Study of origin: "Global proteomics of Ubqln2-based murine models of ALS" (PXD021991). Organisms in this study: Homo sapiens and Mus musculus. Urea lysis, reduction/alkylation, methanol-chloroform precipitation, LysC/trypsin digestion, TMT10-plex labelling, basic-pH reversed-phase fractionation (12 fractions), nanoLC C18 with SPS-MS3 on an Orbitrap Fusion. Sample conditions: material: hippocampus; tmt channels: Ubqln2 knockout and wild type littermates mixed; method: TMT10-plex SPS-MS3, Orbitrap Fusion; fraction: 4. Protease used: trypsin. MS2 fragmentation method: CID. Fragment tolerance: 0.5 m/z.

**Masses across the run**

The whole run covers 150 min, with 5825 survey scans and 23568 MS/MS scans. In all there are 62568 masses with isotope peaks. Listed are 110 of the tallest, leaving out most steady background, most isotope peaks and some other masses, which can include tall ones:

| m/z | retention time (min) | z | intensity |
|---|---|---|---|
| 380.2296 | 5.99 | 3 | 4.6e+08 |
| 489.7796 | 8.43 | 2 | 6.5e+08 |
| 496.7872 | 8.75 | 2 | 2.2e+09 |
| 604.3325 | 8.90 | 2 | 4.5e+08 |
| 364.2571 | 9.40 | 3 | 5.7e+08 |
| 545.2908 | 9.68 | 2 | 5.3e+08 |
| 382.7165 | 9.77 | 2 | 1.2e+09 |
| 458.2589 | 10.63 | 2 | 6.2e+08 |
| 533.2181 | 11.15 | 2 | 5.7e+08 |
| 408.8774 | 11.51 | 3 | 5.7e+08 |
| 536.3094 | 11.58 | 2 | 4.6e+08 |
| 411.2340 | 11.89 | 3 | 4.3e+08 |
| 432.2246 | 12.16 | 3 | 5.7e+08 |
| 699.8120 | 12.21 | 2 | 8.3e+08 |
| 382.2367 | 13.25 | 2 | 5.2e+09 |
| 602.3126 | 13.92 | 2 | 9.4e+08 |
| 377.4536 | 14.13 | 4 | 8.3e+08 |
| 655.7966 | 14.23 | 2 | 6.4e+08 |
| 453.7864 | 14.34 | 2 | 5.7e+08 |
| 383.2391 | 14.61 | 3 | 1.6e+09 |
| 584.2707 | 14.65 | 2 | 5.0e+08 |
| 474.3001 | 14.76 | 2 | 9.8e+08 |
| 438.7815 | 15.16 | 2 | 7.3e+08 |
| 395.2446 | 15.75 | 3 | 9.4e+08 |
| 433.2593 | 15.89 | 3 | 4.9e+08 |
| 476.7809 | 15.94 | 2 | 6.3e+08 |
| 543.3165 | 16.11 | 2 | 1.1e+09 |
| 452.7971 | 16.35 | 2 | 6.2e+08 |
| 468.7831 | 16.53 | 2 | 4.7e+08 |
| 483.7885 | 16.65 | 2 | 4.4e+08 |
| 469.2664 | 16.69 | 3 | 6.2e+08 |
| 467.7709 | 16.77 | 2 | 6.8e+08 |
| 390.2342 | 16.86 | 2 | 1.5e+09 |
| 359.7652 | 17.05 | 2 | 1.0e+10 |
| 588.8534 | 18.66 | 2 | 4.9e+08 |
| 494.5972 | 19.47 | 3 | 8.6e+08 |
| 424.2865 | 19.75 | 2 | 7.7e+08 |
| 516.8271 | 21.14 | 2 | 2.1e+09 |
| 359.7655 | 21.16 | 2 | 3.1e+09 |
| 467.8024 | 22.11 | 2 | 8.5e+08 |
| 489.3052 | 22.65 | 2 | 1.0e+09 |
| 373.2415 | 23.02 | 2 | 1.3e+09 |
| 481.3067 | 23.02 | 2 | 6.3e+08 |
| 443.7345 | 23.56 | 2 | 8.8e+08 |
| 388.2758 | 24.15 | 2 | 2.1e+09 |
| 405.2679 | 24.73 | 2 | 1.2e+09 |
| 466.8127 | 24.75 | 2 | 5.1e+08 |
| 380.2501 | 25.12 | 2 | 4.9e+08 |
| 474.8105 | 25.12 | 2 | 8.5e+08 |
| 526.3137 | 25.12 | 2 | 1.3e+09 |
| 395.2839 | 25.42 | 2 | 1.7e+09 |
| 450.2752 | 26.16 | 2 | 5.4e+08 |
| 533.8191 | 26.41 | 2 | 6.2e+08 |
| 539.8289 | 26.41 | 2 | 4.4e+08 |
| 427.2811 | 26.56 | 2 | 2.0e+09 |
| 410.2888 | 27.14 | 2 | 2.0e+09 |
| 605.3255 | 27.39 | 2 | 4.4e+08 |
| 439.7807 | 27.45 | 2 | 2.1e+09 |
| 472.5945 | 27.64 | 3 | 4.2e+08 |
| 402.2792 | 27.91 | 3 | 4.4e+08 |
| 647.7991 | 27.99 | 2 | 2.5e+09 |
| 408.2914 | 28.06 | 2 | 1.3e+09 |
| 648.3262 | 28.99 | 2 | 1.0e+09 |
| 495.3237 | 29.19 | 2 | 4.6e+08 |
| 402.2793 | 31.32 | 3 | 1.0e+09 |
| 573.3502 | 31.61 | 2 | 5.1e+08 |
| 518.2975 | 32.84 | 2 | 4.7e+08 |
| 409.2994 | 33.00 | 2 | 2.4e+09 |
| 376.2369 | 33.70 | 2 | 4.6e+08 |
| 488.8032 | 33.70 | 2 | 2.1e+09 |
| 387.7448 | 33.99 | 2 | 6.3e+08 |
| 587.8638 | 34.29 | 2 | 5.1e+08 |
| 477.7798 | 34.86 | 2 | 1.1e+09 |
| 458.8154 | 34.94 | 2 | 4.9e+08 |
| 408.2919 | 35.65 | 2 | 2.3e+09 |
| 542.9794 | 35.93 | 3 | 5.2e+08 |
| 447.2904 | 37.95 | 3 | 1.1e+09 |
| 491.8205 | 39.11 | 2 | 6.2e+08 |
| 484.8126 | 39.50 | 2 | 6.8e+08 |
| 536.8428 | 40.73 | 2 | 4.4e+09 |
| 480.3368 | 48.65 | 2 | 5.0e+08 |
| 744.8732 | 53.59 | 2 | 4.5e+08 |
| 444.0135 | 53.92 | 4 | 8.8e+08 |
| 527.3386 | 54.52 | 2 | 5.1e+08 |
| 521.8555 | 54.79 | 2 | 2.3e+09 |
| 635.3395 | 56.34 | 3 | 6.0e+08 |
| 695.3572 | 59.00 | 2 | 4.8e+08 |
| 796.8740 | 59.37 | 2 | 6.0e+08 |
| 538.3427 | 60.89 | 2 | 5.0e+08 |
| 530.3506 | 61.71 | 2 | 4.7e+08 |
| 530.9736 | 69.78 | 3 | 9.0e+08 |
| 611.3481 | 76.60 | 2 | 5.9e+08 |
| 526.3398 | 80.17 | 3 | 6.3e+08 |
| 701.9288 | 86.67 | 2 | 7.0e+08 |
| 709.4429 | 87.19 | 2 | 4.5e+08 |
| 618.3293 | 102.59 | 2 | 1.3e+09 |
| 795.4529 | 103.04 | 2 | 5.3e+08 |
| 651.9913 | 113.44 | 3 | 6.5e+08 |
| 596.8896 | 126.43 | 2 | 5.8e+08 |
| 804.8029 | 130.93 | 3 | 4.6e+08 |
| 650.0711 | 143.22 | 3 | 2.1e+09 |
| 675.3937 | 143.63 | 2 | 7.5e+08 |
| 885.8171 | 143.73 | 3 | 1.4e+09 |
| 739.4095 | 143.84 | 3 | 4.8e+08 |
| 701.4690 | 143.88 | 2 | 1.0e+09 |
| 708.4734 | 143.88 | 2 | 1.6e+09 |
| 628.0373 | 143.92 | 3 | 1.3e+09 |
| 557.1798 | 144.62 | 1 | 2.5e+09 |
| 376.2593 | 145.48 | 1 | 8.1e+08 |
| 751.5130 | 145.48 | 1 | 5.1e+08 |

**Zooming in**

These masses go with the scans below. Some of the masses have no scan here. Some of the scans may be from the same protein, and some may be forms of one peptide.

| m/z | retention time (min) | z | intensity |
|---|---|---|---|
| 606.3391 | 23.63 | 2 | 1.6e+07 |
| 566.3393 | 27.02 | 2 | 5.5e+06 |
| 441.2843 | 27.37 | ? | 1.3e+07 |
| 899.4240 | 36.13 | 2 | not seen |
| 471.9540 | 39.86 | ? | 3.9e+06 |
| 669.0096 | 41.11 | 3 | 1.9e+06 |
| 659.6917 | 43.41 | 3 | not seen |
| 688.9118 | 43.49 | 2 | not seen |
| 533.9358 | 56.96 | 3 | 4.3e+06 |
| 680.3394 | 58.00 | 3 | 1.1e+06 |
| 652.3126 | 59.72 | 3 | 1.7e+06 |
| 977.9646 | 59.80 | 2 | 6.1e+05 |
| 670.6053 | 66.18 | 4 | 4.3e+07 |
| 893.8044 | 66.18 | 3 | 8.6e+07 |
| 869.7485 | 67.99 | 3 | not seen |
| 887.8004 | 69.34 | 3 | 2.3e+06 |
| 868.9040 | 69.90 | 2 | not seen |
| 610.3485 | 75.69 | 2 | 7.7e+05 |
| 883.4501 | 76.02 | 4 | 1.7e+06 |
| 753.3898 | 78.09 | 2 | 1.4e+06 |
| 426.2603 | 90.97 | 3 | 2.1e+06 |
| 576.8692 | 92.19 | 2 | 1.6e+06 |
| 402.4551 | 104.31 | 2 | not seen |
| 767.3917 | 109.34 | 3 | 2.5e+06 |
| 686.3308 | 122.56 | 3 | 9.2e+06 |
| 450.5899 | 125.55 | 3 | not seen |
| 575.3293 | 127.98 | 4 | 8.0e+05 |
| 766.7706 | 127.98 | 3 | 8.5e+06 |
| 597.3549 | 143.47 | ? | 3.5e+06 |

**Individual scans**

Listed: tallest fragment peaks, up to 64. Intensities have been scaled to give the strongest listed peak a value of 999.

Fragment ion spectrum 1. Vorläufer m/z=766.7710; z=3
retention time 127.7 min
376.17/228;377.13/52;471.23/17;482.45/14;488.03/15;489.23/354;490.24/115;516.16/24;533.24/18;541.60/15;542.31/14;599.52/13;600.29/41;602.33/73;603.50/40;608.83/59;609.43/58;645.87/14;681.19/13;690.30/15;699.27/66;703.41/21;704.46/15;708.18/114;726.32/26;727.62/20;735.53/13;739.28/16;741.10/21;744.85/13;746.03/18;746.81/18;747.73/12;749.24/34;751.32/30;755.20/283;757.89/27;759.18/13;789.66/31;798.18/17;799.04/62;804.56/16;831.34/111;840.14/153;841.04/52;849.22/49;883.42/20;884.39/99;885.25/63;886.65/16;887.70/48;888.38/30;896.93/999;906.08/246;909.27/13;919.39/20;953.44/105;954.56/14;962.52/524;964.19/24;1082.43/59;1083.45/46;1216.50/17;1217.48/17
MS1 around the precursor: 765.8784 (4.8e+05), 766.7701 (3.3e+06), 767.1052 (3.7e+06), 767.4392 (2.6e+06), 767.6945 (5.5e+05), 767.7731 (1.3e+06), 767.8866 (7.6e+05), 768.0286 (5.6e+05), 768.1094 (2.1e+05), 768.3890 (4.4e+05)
Matches:
* [TMT6plex]-QASPLGTPTPEADTTLLK[TMT6plex], 0.99
Matched peaks:
376.17  y1
489.23  y2
602.33  y3
703.41  y4
919.39  y6
608.83  y9++
516.16  b3
726.32  b5
884.39  b7
1082.43  b9
840.14  b15-H2O++
708.18  y11++ or b5-H2O
896.93  b16-H2O++ or b16-NH3++
953.44  a8 or b17-H2O++
377.13  y1 13C
490.24  y2 13C
885.25  b7 13C
1083.45  b9 13C

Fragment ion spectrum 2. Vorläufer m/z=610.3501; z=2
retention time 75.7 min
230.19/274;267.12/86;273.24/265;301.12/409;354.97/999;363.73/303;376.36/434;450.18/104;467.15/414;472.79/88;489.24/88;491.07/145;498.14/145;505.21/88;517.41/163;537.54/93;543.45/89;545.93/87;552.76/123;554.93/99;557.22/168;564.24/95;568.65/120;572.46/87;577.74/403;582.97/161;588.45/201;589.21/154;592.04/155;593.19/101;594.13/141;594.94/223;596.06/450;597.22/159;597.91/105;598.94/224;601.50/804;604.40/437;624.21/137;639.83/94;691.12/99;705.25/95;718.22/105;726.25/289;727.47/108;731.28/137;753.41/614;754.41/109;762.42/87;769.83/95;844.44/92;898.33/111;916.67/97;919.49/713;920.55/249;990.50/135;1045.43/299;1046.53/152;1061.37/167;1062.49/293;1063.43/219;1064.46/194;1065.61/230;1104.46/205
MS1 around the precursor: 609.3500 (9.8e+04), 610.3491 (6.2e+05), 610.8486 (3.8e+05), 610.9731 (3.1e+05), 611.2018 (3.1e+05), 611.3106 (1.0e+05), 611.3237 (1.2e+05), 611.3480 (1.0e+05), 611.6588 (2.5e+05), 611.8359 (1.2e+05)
Matches:
* [TMT6plex]-APLLEYER, 0.95
Matched peaks:
467.15  y3
596.06  y4
354.97  y5++
919.49  y7
301.12  b1
753.41  b5
1045.43  b7
273.24  a1
601.50  precursor-H2O++
597.22  y4 13C
754.41  b5 13C
920.55  y7 13C
1046.53  b7 13C

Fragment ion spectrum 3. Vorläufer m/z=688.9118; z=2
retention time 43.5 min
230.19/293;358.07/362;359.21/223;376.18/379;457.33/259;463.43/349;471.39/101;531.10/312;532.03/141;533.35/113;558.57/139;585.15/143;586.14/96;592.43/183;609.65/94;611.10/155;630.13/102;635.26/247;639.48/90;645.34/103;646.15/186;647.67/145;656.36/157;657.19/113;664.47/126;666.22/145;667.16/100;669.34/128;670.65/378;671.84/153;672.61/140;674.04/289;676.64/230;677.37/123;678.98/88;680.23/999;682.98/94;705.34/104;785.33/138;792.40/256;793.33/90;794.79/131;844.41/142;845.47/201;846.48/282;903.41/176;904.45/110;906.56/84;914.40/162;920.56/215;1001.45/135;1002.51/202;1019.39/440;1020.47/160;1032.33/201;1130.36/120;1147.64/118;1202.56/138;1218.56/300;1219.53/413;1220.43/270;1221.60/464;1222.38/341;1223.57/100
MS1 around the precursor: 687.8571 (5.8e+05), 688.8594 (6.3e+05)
Matches:
* [TMT6plex]-QVQSIESK[TMT6plex], 0.99
Matched peaks:
376.18  y1
463.43  y2
592.43  y3
705.34  y4
792.40  y5
920.56  y6
1019.39  y7
358.07  b1
457.33  b2
585.15  b3
785.33  b5
914.40  b6
1001.45  b7
903.41  y6-NH3
1002.51  y7-NH3
680.23  precursor-H2O++
793.33  y5 13C
904.45  y6-NH3 13C
1020.47  y7 13C

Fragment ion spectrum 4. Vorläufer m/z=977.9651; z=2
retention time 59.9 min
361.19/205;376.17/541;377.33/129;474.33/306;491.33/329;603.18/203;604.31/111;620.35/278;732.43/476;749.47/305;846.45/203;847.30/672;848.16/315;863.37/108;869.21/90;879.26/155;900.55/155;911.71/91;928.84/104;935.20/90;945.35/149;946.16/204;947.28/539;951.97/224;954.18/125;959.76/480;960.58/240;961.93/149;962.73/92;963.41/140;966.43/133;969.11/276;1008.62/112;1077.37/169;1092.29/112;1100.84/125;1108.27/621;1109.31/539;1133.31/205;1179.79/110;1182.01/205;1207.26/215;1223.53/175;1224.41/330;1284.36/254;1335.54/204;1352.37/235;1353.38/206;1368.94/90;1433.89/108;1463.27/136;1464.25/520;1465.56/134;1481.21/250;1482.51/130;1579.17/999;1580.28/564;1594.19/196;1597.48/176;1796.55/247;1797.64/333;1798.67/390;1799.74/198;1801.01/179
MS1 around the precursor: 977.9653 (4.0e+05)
Matches:
* [TMT6plex]-MIEEDTEEEEDK[TMT6plex], 0.99
Matched peaks:
376.17  y1
491.33  y2
620.35  y3
749.47  y4
1108.27  y7
1223.53  y8
1352.37  y9
361.19  b1
474.33  b2
603.18  b3
732.43  b4
847.30  b5
1077.37  b7
1335.54  b9
969.11  precursor-H2O++
377.33  y1 13C
848.16  b5 13C
1109.31  y7 13C
1353.38  y9 13C

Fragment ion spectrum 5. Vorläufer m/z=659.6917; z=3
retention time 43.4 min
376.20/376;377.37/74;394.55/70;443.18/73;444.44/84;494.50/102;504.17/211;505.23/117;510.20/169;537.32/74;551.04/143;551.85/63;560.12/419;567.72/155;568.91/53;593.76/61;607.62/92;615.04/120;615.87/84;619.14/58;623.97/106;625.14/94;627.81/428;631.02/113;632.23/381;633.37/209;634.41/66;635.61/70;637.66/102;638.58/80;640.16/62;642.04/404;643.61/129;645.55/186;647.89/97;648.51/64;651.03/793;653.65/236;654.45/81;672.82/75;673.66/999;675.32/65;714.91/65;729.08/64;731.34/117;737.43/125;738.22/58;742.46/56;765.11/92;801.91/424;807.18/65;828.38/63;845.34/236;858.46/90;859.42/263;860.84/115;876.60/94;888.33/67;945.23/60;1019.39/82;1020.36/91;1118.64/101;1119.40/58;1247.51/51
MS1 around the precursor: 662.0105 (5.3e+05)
Matches:
* [TMT6plex]-QGQSNSGMVQVQQK[TMT6plex], 0.99
Matched peaks:
376.20  y1
504.17  y2
632.23  y3
731.34  y4
859.42  y5
888.33  b7
1019.39  b8
510.20  b8++
560.12  b9++
623.97  b10++
673.66  b11++
737.43  b12++
653.65  precursor-H2O+++
377.37  y1 13C
633.37  y3 13C

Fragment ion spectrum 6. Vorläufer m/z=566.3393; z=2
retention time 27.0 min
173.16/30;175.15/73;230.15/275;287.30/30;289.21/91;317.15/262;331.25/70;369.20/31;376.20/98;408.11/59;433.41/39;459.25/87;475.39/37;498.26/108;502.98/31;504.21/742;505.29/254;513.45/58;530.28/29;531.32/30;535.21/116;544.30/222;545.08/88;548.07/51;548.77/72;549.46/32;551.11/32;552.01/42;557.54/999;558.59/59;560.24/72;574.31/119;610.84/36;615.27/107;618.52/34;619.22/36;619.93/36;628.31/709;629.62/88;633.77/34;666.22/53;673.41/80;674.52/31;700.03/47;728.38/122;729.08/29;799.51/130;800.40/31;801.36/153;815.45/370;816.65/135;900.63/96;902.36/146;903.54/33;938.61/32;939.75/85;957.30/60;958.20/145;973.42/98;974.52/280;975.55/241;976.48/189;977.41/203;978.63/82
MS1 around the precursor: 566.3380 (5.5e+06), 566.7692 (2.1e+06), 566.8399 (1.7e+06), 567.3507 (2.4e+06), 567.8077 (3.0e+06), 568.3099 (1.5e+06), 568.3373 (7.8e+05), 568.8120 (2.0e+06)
Matches:
* [TMT6plex]-TQVGLATGR, 0.99
Matched peaks:
175.15  y1
574.31  y6
673.41  y7
801.36  y8
331.25  b1
459.25  b2
615.27  b4
728.38  b5
799.51  b6
900.63  b7
530.28  a3
557.54  precursor-H2O++
674.52  y7 13C
800.40  b6 13C

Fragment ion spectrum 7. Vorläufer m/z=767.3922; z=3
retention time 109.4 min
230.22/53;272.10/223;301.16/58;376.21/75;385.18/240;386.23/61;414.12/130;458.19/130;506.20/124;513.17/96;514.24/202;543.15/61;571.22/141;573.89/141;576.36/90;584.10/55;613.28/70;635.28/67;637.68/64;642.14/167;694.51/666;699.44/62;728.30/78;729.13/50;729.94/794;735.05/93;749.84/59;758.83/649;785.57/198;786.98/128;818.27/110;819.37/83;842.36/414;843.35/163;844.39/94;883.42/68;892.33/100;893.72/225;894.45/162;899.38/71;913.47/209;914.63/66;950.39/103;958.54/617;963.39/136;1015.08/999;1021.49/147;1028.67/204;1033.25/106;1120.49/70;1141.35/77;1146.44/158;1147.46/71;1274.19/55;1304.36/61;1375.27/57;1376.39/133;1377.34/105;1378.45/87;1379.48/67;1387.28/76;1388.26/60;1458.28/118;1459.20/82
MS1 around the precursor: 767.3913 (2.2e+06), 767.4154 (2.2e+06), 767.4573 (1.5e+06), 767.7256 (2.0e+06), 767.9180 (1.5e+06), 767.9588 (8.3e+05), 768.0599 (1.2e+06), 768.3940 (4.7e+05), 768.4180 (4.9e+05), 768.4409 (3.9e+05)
Matches:
* [TMT6plex]-NETDESQIQLAGGDVELPR, 0.99
Matched peaks:
272.10  y2
385.18  y3
514.24  y4
613.28  y5
728.30  y6
842.36  y8
913.47  y9
818.27  b5
1033.25  b7
1146.44  b8
573.89  b8++
637.68  b9++
694.51  b10++
729.94  b11++
758.83  b12++
786.98  b13++
893.72  b15++
958.54  b16++
1015.08  b17++
386.23  y3 13C
843.35  y8 13C
1147.46  b8 13C

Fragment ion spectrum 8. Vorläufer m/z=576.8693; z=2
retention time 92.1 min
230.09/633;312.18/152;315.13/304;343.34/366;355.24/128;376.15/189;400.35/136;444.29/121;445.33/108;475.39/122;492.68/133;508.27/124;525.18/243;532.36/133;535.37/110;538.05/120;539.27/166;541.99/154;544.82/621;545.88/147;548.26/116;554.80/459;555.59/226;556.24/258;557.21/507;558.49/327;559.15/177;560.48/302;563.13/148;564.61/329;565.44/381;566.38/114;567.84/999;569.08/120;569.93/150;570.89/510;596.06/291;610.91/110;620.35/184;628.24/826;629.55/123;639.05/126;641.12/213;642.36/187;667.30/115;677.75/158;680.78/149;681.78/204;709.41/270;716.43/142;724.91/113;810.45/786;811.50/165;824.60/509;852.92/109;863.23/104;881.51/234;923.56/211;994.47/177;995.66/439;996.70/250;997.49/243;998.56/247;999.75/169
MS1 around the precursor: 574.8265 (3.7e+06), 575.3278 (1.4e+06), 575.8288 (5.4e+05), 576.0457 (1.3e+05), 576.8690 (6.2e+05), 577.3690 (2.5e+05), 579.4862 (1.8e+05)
Matches:
* [TMT6plex]-LTLAPVGPR, 0.99
Matched peaks:
525.18  y5
709.41  y7
355.24  y7++
810.45  y8
343.34  b1
444.29  b2
557.21  b3
628.24  b4
824.60  b6
881.51  b7
312.18  y3-NH3
508.27  y5-NH3
539.27  b3-H2O
315.13  a1
567.84  precursor-H2O++
811.50  y8 13C

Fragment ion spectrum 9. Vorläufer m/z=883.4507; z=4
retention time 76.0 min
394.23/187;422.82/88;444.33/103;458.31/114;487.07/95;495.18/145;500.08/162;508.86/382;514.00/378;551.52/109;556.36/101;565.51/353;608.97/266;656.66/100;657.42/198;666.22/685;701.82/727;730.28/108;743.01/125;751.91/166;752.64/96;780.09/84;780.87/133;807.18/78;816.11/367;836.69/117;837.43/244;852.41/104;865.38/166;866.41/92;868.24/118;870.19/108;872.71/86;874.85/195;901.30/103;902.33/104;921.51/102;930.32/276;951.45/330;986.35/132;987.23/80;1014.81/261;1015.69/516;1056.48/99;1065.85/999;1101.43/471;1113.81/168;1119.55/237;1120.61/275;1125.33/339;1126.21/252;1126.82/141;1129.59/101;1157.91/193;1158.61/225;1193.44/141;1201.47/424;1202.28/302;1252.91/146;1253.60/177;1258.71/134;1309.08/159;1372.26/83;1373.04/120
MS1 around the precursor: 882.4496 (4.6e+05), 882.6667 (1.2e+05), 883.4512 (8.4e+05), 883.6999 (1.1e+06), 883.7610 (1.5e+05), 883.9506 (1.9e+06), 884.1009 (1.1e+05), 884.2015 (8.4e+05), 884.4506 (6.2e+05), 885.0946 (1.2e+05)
Matches:
* [TMT6plex]-K[TMT6plex]AEGATLSNATGAVESTSQAGDRGSVSSYDR, 0.99
Matched peaks:
514.00  y9++
986.35  y19++
1065.85  y21++
1101.43  y22++
1201.47  y24++
1309.08  y26++
1373.04  y28++
394.23  b3++
422.82  b4++
458.31  b5++
508.86  b6++
1129.59  b7
565.51  b7++
608.97  b8++
666.22  b9++
701.82  b10++
751.91  b11++
816.11  b13++
1253.60  b22++
852.41  y8-H2O
807.18  b13-H2O++
743.01  y14++ or b11-H2O++

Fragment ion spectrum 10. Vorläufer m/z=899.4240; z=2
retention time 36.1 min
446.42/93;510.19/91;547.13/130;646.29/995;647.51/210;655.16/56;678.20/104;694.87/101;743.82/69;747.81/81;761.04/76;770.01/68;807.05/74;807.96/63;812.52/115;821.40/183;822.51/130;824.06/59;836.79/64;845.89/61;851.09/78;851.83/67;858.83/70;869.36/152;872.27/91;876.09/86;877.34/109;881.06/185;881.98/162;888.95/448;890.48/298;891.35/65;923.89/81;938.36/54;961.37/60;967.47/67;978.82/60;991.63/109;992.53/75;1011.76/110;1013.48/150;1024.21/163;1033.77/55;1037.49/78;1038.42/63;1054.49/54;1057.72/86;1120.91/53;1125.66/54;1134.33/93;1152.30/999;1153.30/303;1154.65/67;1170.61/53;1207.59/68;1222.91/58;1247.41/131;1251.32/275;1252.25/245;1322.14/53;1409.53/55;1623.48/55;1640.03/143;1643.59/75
Matches:
* [TMT6plex]-SETMETEDVPTSSR, 0.99
Matched peaks:
646.29  y6
678.20  b4
1037.49  b7
1152.30  b8
1623.48  b13
872.27  y8-H2O
1134.33  b8-H2O
547.13  y5 or b3
1251.32  y11 or b9
1038.42  b7 13C
1153.30  b8 13C

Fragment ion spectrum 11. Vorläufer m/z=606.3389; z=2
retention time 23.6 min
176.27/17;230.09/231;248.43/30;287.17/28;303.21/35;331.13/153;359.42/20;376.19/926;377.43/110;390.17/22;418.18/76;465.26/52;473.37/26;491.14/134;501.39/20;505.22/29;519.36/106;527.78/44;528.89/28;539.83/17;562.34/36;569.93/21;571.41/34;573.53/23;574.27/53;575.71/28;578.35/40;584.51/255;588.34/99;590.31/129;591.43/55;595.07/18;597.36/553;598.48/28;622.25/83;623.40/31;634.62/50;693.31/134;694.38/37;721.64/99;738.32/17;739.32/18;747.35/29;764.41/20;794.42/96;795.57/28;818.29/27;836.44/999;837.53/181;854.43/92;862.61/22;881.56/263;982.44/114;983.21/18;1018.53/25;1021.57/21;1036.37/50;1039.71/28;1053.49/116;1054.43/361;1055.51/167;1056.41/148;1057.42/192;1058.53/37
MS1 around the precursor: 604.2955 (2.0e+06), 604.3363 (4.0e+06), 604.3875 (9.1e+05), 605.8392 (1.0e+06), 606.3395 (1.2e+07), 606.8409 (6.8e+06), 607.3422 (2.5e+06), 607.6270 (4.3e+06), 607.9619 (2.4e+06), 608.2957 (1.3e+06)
Matches:
* [TMT6plex]-TSTAMDK[TMT6plex], 0.99
Matched peaks:
376.19  y1
622.25  y3
693.31  y4
794.42  y5
881.56  y6
331.13  b1
418.18  b2
519.36  b3
590.31  b4
836.44  b6
473.37  y2-H2O
501.39  b3-H2O
818.29  b6-H2O
303.21  a1
390.17  a2
562.34  a4
491.14  y2 or a3
597.36  precursor-H2O++
591.43  b4 13C
623.40  y3 13C
694.38  y4 13C
795.57  y5 13C
837.53  b6 13C

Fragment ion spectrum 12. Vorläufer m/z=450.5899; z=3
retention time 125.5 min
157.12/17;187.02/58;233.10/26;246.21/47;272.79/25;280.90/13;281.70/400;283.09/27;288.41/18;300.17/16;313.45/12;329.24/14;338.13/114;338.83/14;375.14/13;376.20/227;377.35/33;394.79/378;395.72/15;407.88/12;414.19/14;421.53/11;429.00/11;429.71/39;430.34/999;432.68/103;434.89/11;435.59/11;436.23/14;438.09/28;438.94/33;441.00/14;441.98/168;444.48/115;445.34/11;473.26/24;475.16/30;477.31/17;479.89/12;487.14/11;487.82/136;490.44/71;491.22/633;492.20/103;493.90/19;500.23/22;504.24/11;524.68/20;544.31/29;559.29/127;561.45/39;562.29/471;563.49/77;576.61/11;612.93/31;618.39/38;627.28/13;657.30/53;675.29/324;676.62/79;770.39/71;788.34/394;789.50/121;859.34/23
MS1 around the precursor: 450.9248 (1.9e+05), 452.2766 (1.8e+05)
Matches:
* TMLESLIADK[TMT6plex], 0.99
Matched peaks:
376.20  y1
491.22  y2
246.21  y2++
562.29  y3
559.29  y8++
233.10  b2
475.16  b4
281.70  b5++
788.34  b7
859.34  b8
430.34  b8++
487.82  b9++
473.26  y2-H2O
544.31  y3-H2O
338.13  b6++ or y4++
394.79  b7++ or y5++
675.29  b6 or y4
444.48  precursor-H2O+++
377.35  y1 13C
492.20  y2 13C
563.49  y3 13C
789.50  b7 13C

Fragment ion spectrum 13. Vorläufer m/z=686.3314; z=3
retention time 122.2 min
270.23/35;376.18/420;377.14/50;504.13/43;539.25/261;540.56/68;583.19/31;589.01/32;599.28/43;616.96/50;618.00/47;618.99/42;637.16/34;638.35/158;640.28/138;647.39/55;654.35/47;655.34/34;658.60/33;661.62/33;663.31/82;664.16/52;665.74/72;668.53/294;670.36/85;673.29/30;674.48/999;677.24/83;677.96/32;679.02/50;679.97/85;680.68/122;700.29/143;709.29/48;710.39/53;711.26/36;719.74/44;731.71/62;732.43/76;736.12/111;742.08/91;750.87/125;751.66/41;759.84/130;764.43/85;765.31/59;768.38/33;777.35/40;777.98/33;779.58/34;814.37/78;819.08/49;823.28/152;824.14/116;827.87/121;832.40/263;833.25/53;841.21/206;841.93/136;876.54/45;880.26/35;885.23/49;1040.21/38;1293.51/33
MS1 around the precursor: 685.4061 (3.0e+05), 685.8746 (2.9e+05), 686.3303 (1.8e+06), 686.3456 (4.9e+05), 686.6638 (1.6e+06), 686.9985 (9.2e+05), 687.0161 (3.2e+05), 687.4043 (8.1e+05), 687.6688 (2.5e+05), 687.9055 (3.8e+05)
Matches:
* [Acetyl]-GSTDTDIEELENATYK[TMT6plex], 0.99
Matched peaks:
376.18  y1
539.25  y2
640.28  y3
663.31  y9++
719.74  y10++
777.35  y11++
827.87  y12++
504.13  b5
709.29  b13++
759.84  b14++
841.21  b15++
700.29  b13-H2O++
750.87  b14-H2O++
832.40  b15-H2O++
680.68  precursor-H2O+++
377.14  y1 13C

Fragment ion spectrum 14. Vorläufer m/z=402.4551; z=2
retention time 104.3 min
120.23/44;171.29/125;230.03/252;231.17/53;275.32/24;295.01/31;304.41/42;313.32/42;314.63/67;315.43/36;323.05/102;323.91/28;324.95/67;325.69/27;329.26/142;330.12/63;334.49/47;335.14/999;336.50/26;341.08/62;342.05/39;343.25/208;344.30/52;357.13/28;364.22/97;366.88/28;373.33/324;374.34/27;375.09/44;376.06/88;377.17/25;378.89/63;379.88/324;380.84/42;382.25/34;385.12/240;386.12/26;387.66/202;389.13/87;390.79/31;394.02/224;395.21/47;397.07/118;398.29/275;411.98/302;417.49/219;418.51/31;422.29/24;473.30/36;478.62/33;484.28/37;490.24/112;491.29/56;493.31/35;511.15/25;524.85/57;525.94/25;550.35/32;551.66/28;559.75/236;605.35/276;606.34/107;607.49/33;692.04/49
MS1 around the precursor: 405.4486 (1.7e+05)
Matches: no reliable match

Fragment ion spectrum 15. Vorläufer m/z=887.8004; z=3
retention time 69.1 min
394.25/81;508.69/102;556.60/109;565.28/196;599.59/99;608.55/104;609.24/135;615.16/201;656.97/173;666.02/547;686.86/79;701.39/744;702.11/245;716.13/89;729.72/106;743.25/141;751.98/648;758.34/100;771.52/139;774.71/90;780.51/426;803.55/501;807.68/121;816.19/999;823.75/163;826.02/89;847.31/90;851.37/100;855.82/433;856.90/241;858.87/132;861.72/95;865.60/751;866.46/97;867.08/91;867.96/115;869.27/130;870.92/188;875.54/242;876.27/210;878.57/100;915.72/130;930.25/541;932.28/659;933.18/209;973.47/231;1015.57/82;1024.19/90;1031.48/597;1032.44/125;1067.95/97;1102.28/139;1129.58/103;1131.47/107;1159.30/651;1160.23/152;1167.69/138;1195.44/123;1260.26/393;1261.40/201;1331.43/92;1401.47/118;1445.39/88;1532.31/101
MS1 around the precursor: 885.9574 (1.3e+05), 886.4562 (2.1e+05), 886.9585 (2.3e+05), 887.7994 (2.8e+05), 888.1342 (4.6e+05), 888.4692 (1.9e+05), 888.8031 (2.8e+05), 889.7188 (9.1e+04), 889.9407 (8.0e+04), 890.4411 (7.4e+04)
Against scan 9, this peptide measures about 869.39 Da lighter. Shared peaks include scan 9's b3++, b6++, b7, b7++, b10++, b11++ and b13++.
Matches:
* [TMT6plex]-K[TMT6plex]AEGATLSNATGAVESTSQAGD[Dehydrated]R, 0.80
Matched peaks:
615.16  y6
716.13  y7
803.55  y8
932.28  y9
1031.48  y10
1102.28  y11
1159.30  y12
1260.26  y13
1331.43  y14
1445.39  y15
823.75  y17++
394.25  b3++
508.69  b6++
1129.58  b7
565.28  b7++
701.39  b10++
751.98  b11++
780.51  b12++
816.19  b13++
865.60  b14++
930.25  b15++
973.47  b16++
1024.19  b17++
1067.95  b18++
1131.47  b19++
1195.44  b21++
771.52  b12-H2O++
666.02  b9++ or y14++
933.18  y9 13C
1032.44  y10 13C
1160.23  y12 13C
1261.40  y13 13C

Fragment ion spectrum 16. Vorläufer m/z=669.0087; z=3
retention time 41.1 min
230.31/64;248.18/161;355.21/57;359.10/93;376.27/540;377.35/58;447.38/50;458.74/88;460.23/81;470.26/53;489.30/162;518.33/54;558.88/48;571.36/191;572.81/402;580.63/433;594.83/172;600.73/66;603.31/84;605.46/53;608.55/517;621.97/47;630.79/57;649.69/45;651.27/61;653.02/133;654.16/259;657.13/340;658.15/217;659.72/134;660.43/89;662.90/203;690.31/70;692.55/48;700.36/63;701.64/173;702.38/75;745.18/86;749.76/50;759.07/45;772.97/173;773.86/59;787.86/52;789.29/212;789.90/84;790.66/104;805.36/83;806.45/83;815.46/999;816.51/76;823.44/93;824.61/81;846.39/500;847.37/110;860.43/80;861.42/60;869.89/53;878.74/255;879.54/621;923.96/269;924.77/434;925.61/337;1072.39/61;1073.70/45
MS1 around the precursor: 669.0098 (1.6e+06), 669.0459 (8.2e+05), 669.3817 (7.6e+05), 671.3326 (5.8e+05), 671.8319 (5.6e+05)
Matches:
* [TMT6plex]-QEEETPEQDSNLK[TMT6plex], 0.99
Matched peaks:
376.27  y1
489.30  y2
603.31  y3
690.31  y4
805.36  y5
580.63  y8++
630.79  y9++
745.18  b4
846.39  b5
1072.39  b7
600.73  b8++
701.64  b10++
759.07  b11++
815.46  b12++
571.36  y8-H2O++
621.97  y9-H2O++
470.26  b2-NH3
806.45  b12-H2O++
377.35  y1 13C
847.37  b5 13C

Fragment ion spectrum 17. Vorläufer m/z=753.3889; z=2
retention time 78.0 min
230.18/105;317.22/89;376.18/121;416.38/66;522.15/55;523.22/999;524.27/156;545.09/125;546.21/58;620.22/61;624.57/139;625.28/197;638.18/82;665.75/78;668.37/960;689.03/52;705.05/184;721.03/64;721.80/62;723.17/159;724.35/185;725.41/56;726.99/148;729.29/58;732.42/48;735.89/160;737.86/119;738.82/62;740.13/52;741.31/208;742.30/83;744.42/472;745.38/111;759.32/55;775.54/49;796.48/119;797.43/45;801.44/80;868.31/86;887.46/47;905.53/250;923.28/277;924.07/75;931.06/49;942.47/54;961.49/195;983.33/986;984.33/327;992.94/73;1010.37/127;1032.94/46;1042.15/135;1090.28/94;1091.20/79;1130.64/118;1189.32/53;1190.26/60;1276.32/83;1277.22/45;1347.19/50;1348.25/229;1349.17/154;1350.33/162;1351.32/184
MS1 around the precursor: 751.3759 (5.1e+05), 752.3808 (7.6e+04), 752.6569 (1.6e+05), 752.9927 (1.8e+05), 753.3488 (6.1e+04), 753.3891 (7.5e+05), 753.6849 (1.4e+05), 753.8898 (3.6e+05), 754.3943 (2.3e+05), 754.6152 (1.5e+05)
Matches:
* [TMT6plex]-SVEC[Carbamidomethyl]YDFK[TMT6plex], 0.99
Matched peaks:
376.18  y1
523.22  y2
638.18  y3
801.44  y4
961.49  y5
1090.28  y6
1189.32  y7
317.22  b1
416.38  b2
545.09  b3
705.05  b4
868.31  b5
983.33  b6
1130.64  b7
620.22  y3-H2O
744.42  precursor-H2O++
524.27  y2 13C
546.21  b3 13C
984.33  b6 13C
1091.20  y6 13C

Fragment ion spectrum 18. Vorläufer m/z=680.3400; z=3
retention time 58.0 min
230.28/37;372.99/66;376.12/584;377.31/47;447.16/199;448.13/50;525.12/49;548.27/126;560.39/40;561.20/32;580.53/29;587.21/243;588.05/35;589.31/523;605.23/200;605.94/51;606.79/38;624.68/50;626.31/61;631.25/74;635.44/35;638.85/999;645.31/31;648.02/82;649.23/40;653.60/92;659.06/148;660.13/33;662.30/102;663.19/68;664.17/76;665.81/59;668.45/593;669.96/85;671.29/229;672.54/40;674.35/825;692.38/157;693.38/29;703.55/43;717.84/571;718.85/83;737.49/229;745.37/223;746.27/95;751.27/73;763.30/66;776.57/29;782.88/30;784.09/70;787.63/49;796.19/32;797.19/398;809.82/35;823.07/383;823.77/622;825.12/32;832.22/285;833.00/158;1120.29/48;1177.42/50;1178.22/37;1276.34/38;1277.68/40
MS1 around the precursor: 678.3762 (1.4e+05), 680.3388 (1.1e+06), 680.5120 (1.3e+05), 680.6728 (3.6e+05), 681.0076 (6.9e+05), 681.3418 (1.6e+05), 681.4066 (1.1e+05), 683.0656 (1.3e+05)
Matches:
* [TMT6plex]-EEEDEMGAGVASGTAK[TMT6plex], 0.99
Matched peaks:
376.12  y1
447.16  y2
548.27  y3
605.23  y4
692.38  y5
763.30  y6
1120.29  b8
1177.42  b9
589.31  b9++
1276.34  b10
638.85  b10++
717.84  b12++
797.19  b14++
587.21  y4-H2O
745.37  y6-H2O
737.49  b13-H2O++
377.31  y1 13C
448.13  y2 13C
588.05  y4-H2O 13C
693.38  y5 13C
1178.22  b9 13C

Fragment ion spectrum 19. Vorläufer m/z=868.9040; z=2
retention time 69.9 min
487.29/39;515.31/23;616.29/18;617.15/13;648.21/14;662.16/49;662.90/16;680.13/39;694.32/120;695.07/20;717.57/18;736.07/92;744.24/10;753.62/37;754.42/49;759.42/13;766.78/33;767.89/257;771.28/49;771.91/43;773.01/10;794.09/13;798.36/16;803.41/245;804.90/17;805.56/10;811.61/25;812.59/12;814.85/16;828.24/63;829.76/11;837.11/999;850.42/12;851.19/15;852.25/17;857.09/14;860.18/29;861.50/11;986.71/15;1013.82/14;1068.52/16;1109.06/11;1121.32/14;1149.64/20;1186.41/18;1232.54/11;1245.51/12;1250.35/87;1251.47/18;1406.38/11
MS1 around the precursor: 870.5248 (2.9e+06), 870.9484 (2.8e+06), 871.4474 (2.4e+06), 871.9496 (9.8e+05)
Matches:
* [TMT6plex]-QEEQM[Oxidation]ETEHFAL, 0.99
Matched peaks:
694.32  b9++
767.89  b10++
803.41  b11++
828.24  y7-H2O
1250.35  y10 or b8

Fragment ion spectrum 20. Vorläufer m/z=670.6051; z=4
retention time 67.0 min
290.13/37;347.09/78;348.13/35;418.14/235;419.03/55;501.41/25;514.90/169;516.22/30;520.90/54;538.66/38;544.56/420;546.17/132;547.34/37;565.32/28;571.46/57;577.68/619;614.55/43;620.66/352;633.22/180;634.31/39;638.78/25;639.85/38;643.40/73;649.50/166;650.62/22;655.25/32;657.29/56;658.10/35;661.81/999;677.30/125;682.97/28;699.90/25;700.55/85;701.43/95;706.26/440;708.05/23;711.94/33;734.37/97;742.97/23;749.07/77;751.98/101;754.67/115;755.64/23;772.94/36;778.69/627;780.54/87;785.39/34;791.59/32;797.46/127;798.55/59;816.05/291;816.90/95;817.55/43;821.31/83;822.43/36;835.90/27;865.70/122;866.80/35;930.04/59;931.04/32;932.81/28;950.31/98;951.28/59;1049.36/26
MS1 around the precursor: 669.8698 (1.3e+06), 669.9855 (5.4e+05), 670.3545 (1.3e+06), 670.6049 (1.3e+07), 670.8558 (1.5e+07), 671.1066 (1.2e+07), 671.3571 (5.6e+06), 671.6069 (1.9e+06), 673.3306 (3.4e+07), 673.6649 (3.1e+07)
Relative to scan 9, this peptide measures about 851.38 Da lighter. Shared peaks include scan 9's b7++, b10++, b11++ and b13++. Shifted by that mass, divided by the ion's charge: that scan's y21++ to 639.85 (y13++ here).
Matches:
* [TMT6plex]-K[TMT6plex]AEGATLSNATGAVESTSQAGDR, 0.99
Matched peaks:
290.13  y2
347.09  y3
418.14  y4
546.17  y5
633.22  y6
734.37  y7
821.31  y8
950.31  y9
1049.36  y10
639.85  y13++
565.32  b7++
701.43  b10++
751.98  b11++
780.54  b12++
816.05  b13++
865.70  b14++
930.04  b15++
419.03  y4 13C
547.34  y5 13C
634.31  y6 13C
822.43  y8 13C
951.28  y9 13C

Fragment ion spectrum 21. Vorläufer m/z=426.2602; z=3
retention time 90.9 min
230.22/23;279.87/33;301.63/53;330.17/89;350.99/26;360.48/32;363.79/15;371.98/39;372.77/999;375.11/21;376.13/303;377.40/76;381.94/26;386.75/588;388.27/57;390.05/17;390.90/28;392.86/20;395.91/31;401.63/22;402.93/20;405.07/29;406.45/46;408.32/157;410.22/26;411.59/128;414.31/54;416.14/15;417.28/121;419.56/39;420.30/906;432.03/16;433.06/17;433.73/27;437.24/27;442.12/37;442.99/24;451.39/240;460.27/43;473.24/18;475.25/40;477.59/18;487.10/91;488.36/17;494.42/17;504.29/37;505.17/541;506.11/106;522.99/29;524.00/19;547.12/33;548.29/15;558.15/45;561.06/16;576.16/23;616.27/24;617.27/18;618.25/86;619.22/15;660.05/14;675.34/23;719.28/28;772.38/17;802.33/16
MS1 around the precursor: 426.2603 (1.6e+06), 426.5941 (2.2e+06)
Matches:
* [TMT6plex]-DRGTLEK[TMT6plex], 0.85
Matched peaks:
376.13  y1
505.17  y2
618.25  y3
719.28  y4
558.15  b3
330.17  b4++
386.75  b5++
451.39  b6++
487.10  y2-H2O
420.30  precursor-H2O+++
506.11  y2 13C
619.22  y3 13C

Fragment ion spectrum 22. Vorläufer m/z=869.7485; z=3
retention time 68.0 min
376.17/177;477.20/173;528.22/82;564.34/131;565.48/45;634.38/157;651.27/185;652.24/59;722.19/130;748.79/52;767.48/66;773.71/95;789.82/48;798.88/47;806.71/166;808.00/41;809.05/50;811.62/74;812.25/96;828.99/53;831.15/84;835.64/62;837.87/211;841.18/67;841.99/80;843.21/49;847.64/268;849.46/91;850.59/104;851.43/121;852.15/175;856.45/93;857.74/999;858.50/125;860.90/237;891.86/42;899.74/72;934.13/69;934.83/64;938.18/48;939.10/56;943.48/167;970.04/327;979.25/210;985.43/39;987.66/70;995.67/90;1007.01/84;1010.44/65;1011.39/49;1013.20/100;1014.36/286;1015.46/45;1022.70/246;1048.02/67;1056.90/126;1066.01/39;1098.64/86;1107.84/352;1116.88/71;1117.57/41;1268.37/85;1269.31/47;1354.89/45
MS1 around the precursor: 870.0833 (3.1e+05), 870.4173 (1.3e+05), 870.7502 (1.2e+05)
Matches:
* [TMT6plex]-FSGISGC[Carbamidomethyl]SDGASQEEGSASSTK[TMT6plex], 0.99
Matched peaks:
376.17  y1
477.20  y2
564.34  y3
651.27  y4
722.19  y5
995.67  y8
835.64  y15++
987.66  y18++
634.38  b4
938.18  b7
1268.37  b11
806.71  b14++
899.74  b16++
943.48  b17++
1022.70  b19++
1066.01  b20++
970.04  b18-H2O++
1056.90  b20-H2O++
565.48  y3 13C
652.24  y4 13C
1269.31  b11 13C

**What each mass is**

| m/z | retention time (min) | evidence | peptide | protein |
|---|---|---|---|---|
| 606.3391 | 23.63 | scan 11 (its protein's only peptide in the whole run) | [TMT6plex]-TSTAMDK[TMT6plex] | Slc39a12 (rests on one peptide) |
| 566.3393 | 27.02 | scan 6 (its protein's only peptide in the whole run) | [TMT6plex]-TQVGLATGR | Dcaf11 (rests on one peptide) |
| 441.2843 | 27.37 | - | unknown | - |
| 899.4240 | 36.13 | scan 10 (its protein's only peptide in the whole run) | [TMT6plex]-SETMETEDVPTSSR | Tfrc (rests on one peptide) |
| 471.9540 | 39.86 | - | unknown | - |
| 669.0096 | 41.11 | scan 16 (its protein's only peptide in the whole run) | [TMT6plex]-QEEETPEQDSNLK[TMT6plex] | Scaf11 (rests on one peptide) |
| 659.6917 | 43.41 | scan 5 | [TMT6plex]-QGQSNSGMVQVQQK[TMT6plex] | Bptf |
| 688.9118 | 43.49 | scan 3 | [TMT6plex]-QVQSIESK[TMT6plex] | Kcnq5 |
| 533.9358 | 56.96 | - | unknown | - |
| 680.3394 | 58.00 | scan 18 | [TMT6plex]-EEEDEMGAGVASGTAK[TMT6plex] | Pi4kb |
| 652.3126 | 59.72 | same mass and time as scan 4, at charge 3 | [TMT6plex]-MIEEDTEEEEDK[TMT6plex] | Cplx3 |
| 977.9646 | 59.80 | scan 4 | [TMT6plex]-MIEEDTEEEEDK[TMT6plex] | Cplx3 |
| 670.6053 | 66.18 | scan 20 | [TMT6plex]-K[TMT6plex]AEGATLSNATGAVESTSQAGDR | Pacsin1 |
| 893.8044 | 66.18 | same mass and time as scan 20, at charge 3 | [TMT6plex]-K[TMT6plex]AEGATLSNATGAVESTSQAGDR | Pacsin1 |
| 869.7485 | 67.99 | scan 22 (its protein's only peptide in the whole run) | [TMT6plex]-FSGISGC[Carbamidomethyl]SDGASQEEGSASSTK[TMT6plex] | Rictor (rests on one peptide) |
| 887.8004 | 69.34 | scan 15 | [TMT6plex]-K[TMT6plex]AEGATLSNATGAVESTSQAGD[Dehydrated]R (uncertain) | Pacsin1, if the peptide is right |
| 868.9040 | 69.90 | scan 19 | [TMT6plex]-QEEQM[Oxidation]ETEHFAL | a variant or close relative of Psip1 |
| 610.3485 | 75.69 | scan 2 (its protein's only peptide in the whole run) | [TMT6plex]-APLLEYER | Ercc4 (rests on one peptide) |
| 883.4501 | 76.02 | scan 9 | [TMT6plex]-K[TMT6plex]AEGATLSNATGAVESTSQAGDRGSVSSYDR | Pacsin1 |
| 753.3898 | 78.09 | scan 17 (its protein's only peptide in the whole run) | [TMT6plex]-SVEC[Carbamidomethyl]YDFK[TMT6plex] | Klhl2 (rests on one peptide) |
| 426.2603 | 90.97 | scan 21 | [TMT6plex]-DRGTLEK[TMT6plex] | Arhgef12 |
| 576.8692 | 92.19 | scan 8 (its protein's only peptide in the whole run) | [TMT6plex]-LTLAPVGPR | Inpp5j (rests on one peptide) |
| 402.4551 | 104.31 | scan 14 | unknown | - |
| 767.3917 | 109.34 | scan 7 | [TMT6plex]-NETDESQIQLAGGDVELPR | Cplx3 |
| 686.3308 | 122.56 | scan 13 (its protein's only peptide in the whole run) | [Acetyl]-GSTDTDIEELENATYK[TMT6plex] | Pde1a (rests on one peptide) |
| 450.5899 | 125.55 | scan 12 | TMLESLIADK[TMT6plex] | Cyfip1 (or a close relative) |
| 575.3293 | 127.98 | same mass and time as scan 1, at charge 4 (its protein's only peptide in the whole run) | [TMT6plex]-QASPLGTPTPEADTTLLK[TMT6plex] | Rem2 (rests on one peptide) |
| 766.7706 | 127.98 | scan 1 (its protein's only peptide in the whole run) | [TMT6plex]-QASPLGTPTPEADTTLLK[TMT6plex] | Rem2 (rests on one peptide) |
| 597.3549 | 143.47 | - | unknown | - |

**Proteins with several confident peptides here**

- Scans 4 and 7: 2 peptides of Complexin-3 (Cplx3, Q8R1B5). These scans cover residues 85-103 and 108-119 of its 158 residues.
- Scans 9 and 20: 2 peptides of Protein kinase C and casein kinase substrate in neurons protein 1 (Pacsin1, Q61644). These scans cover residues 319-349 of its 441 residues. Scan 15 may belong here too.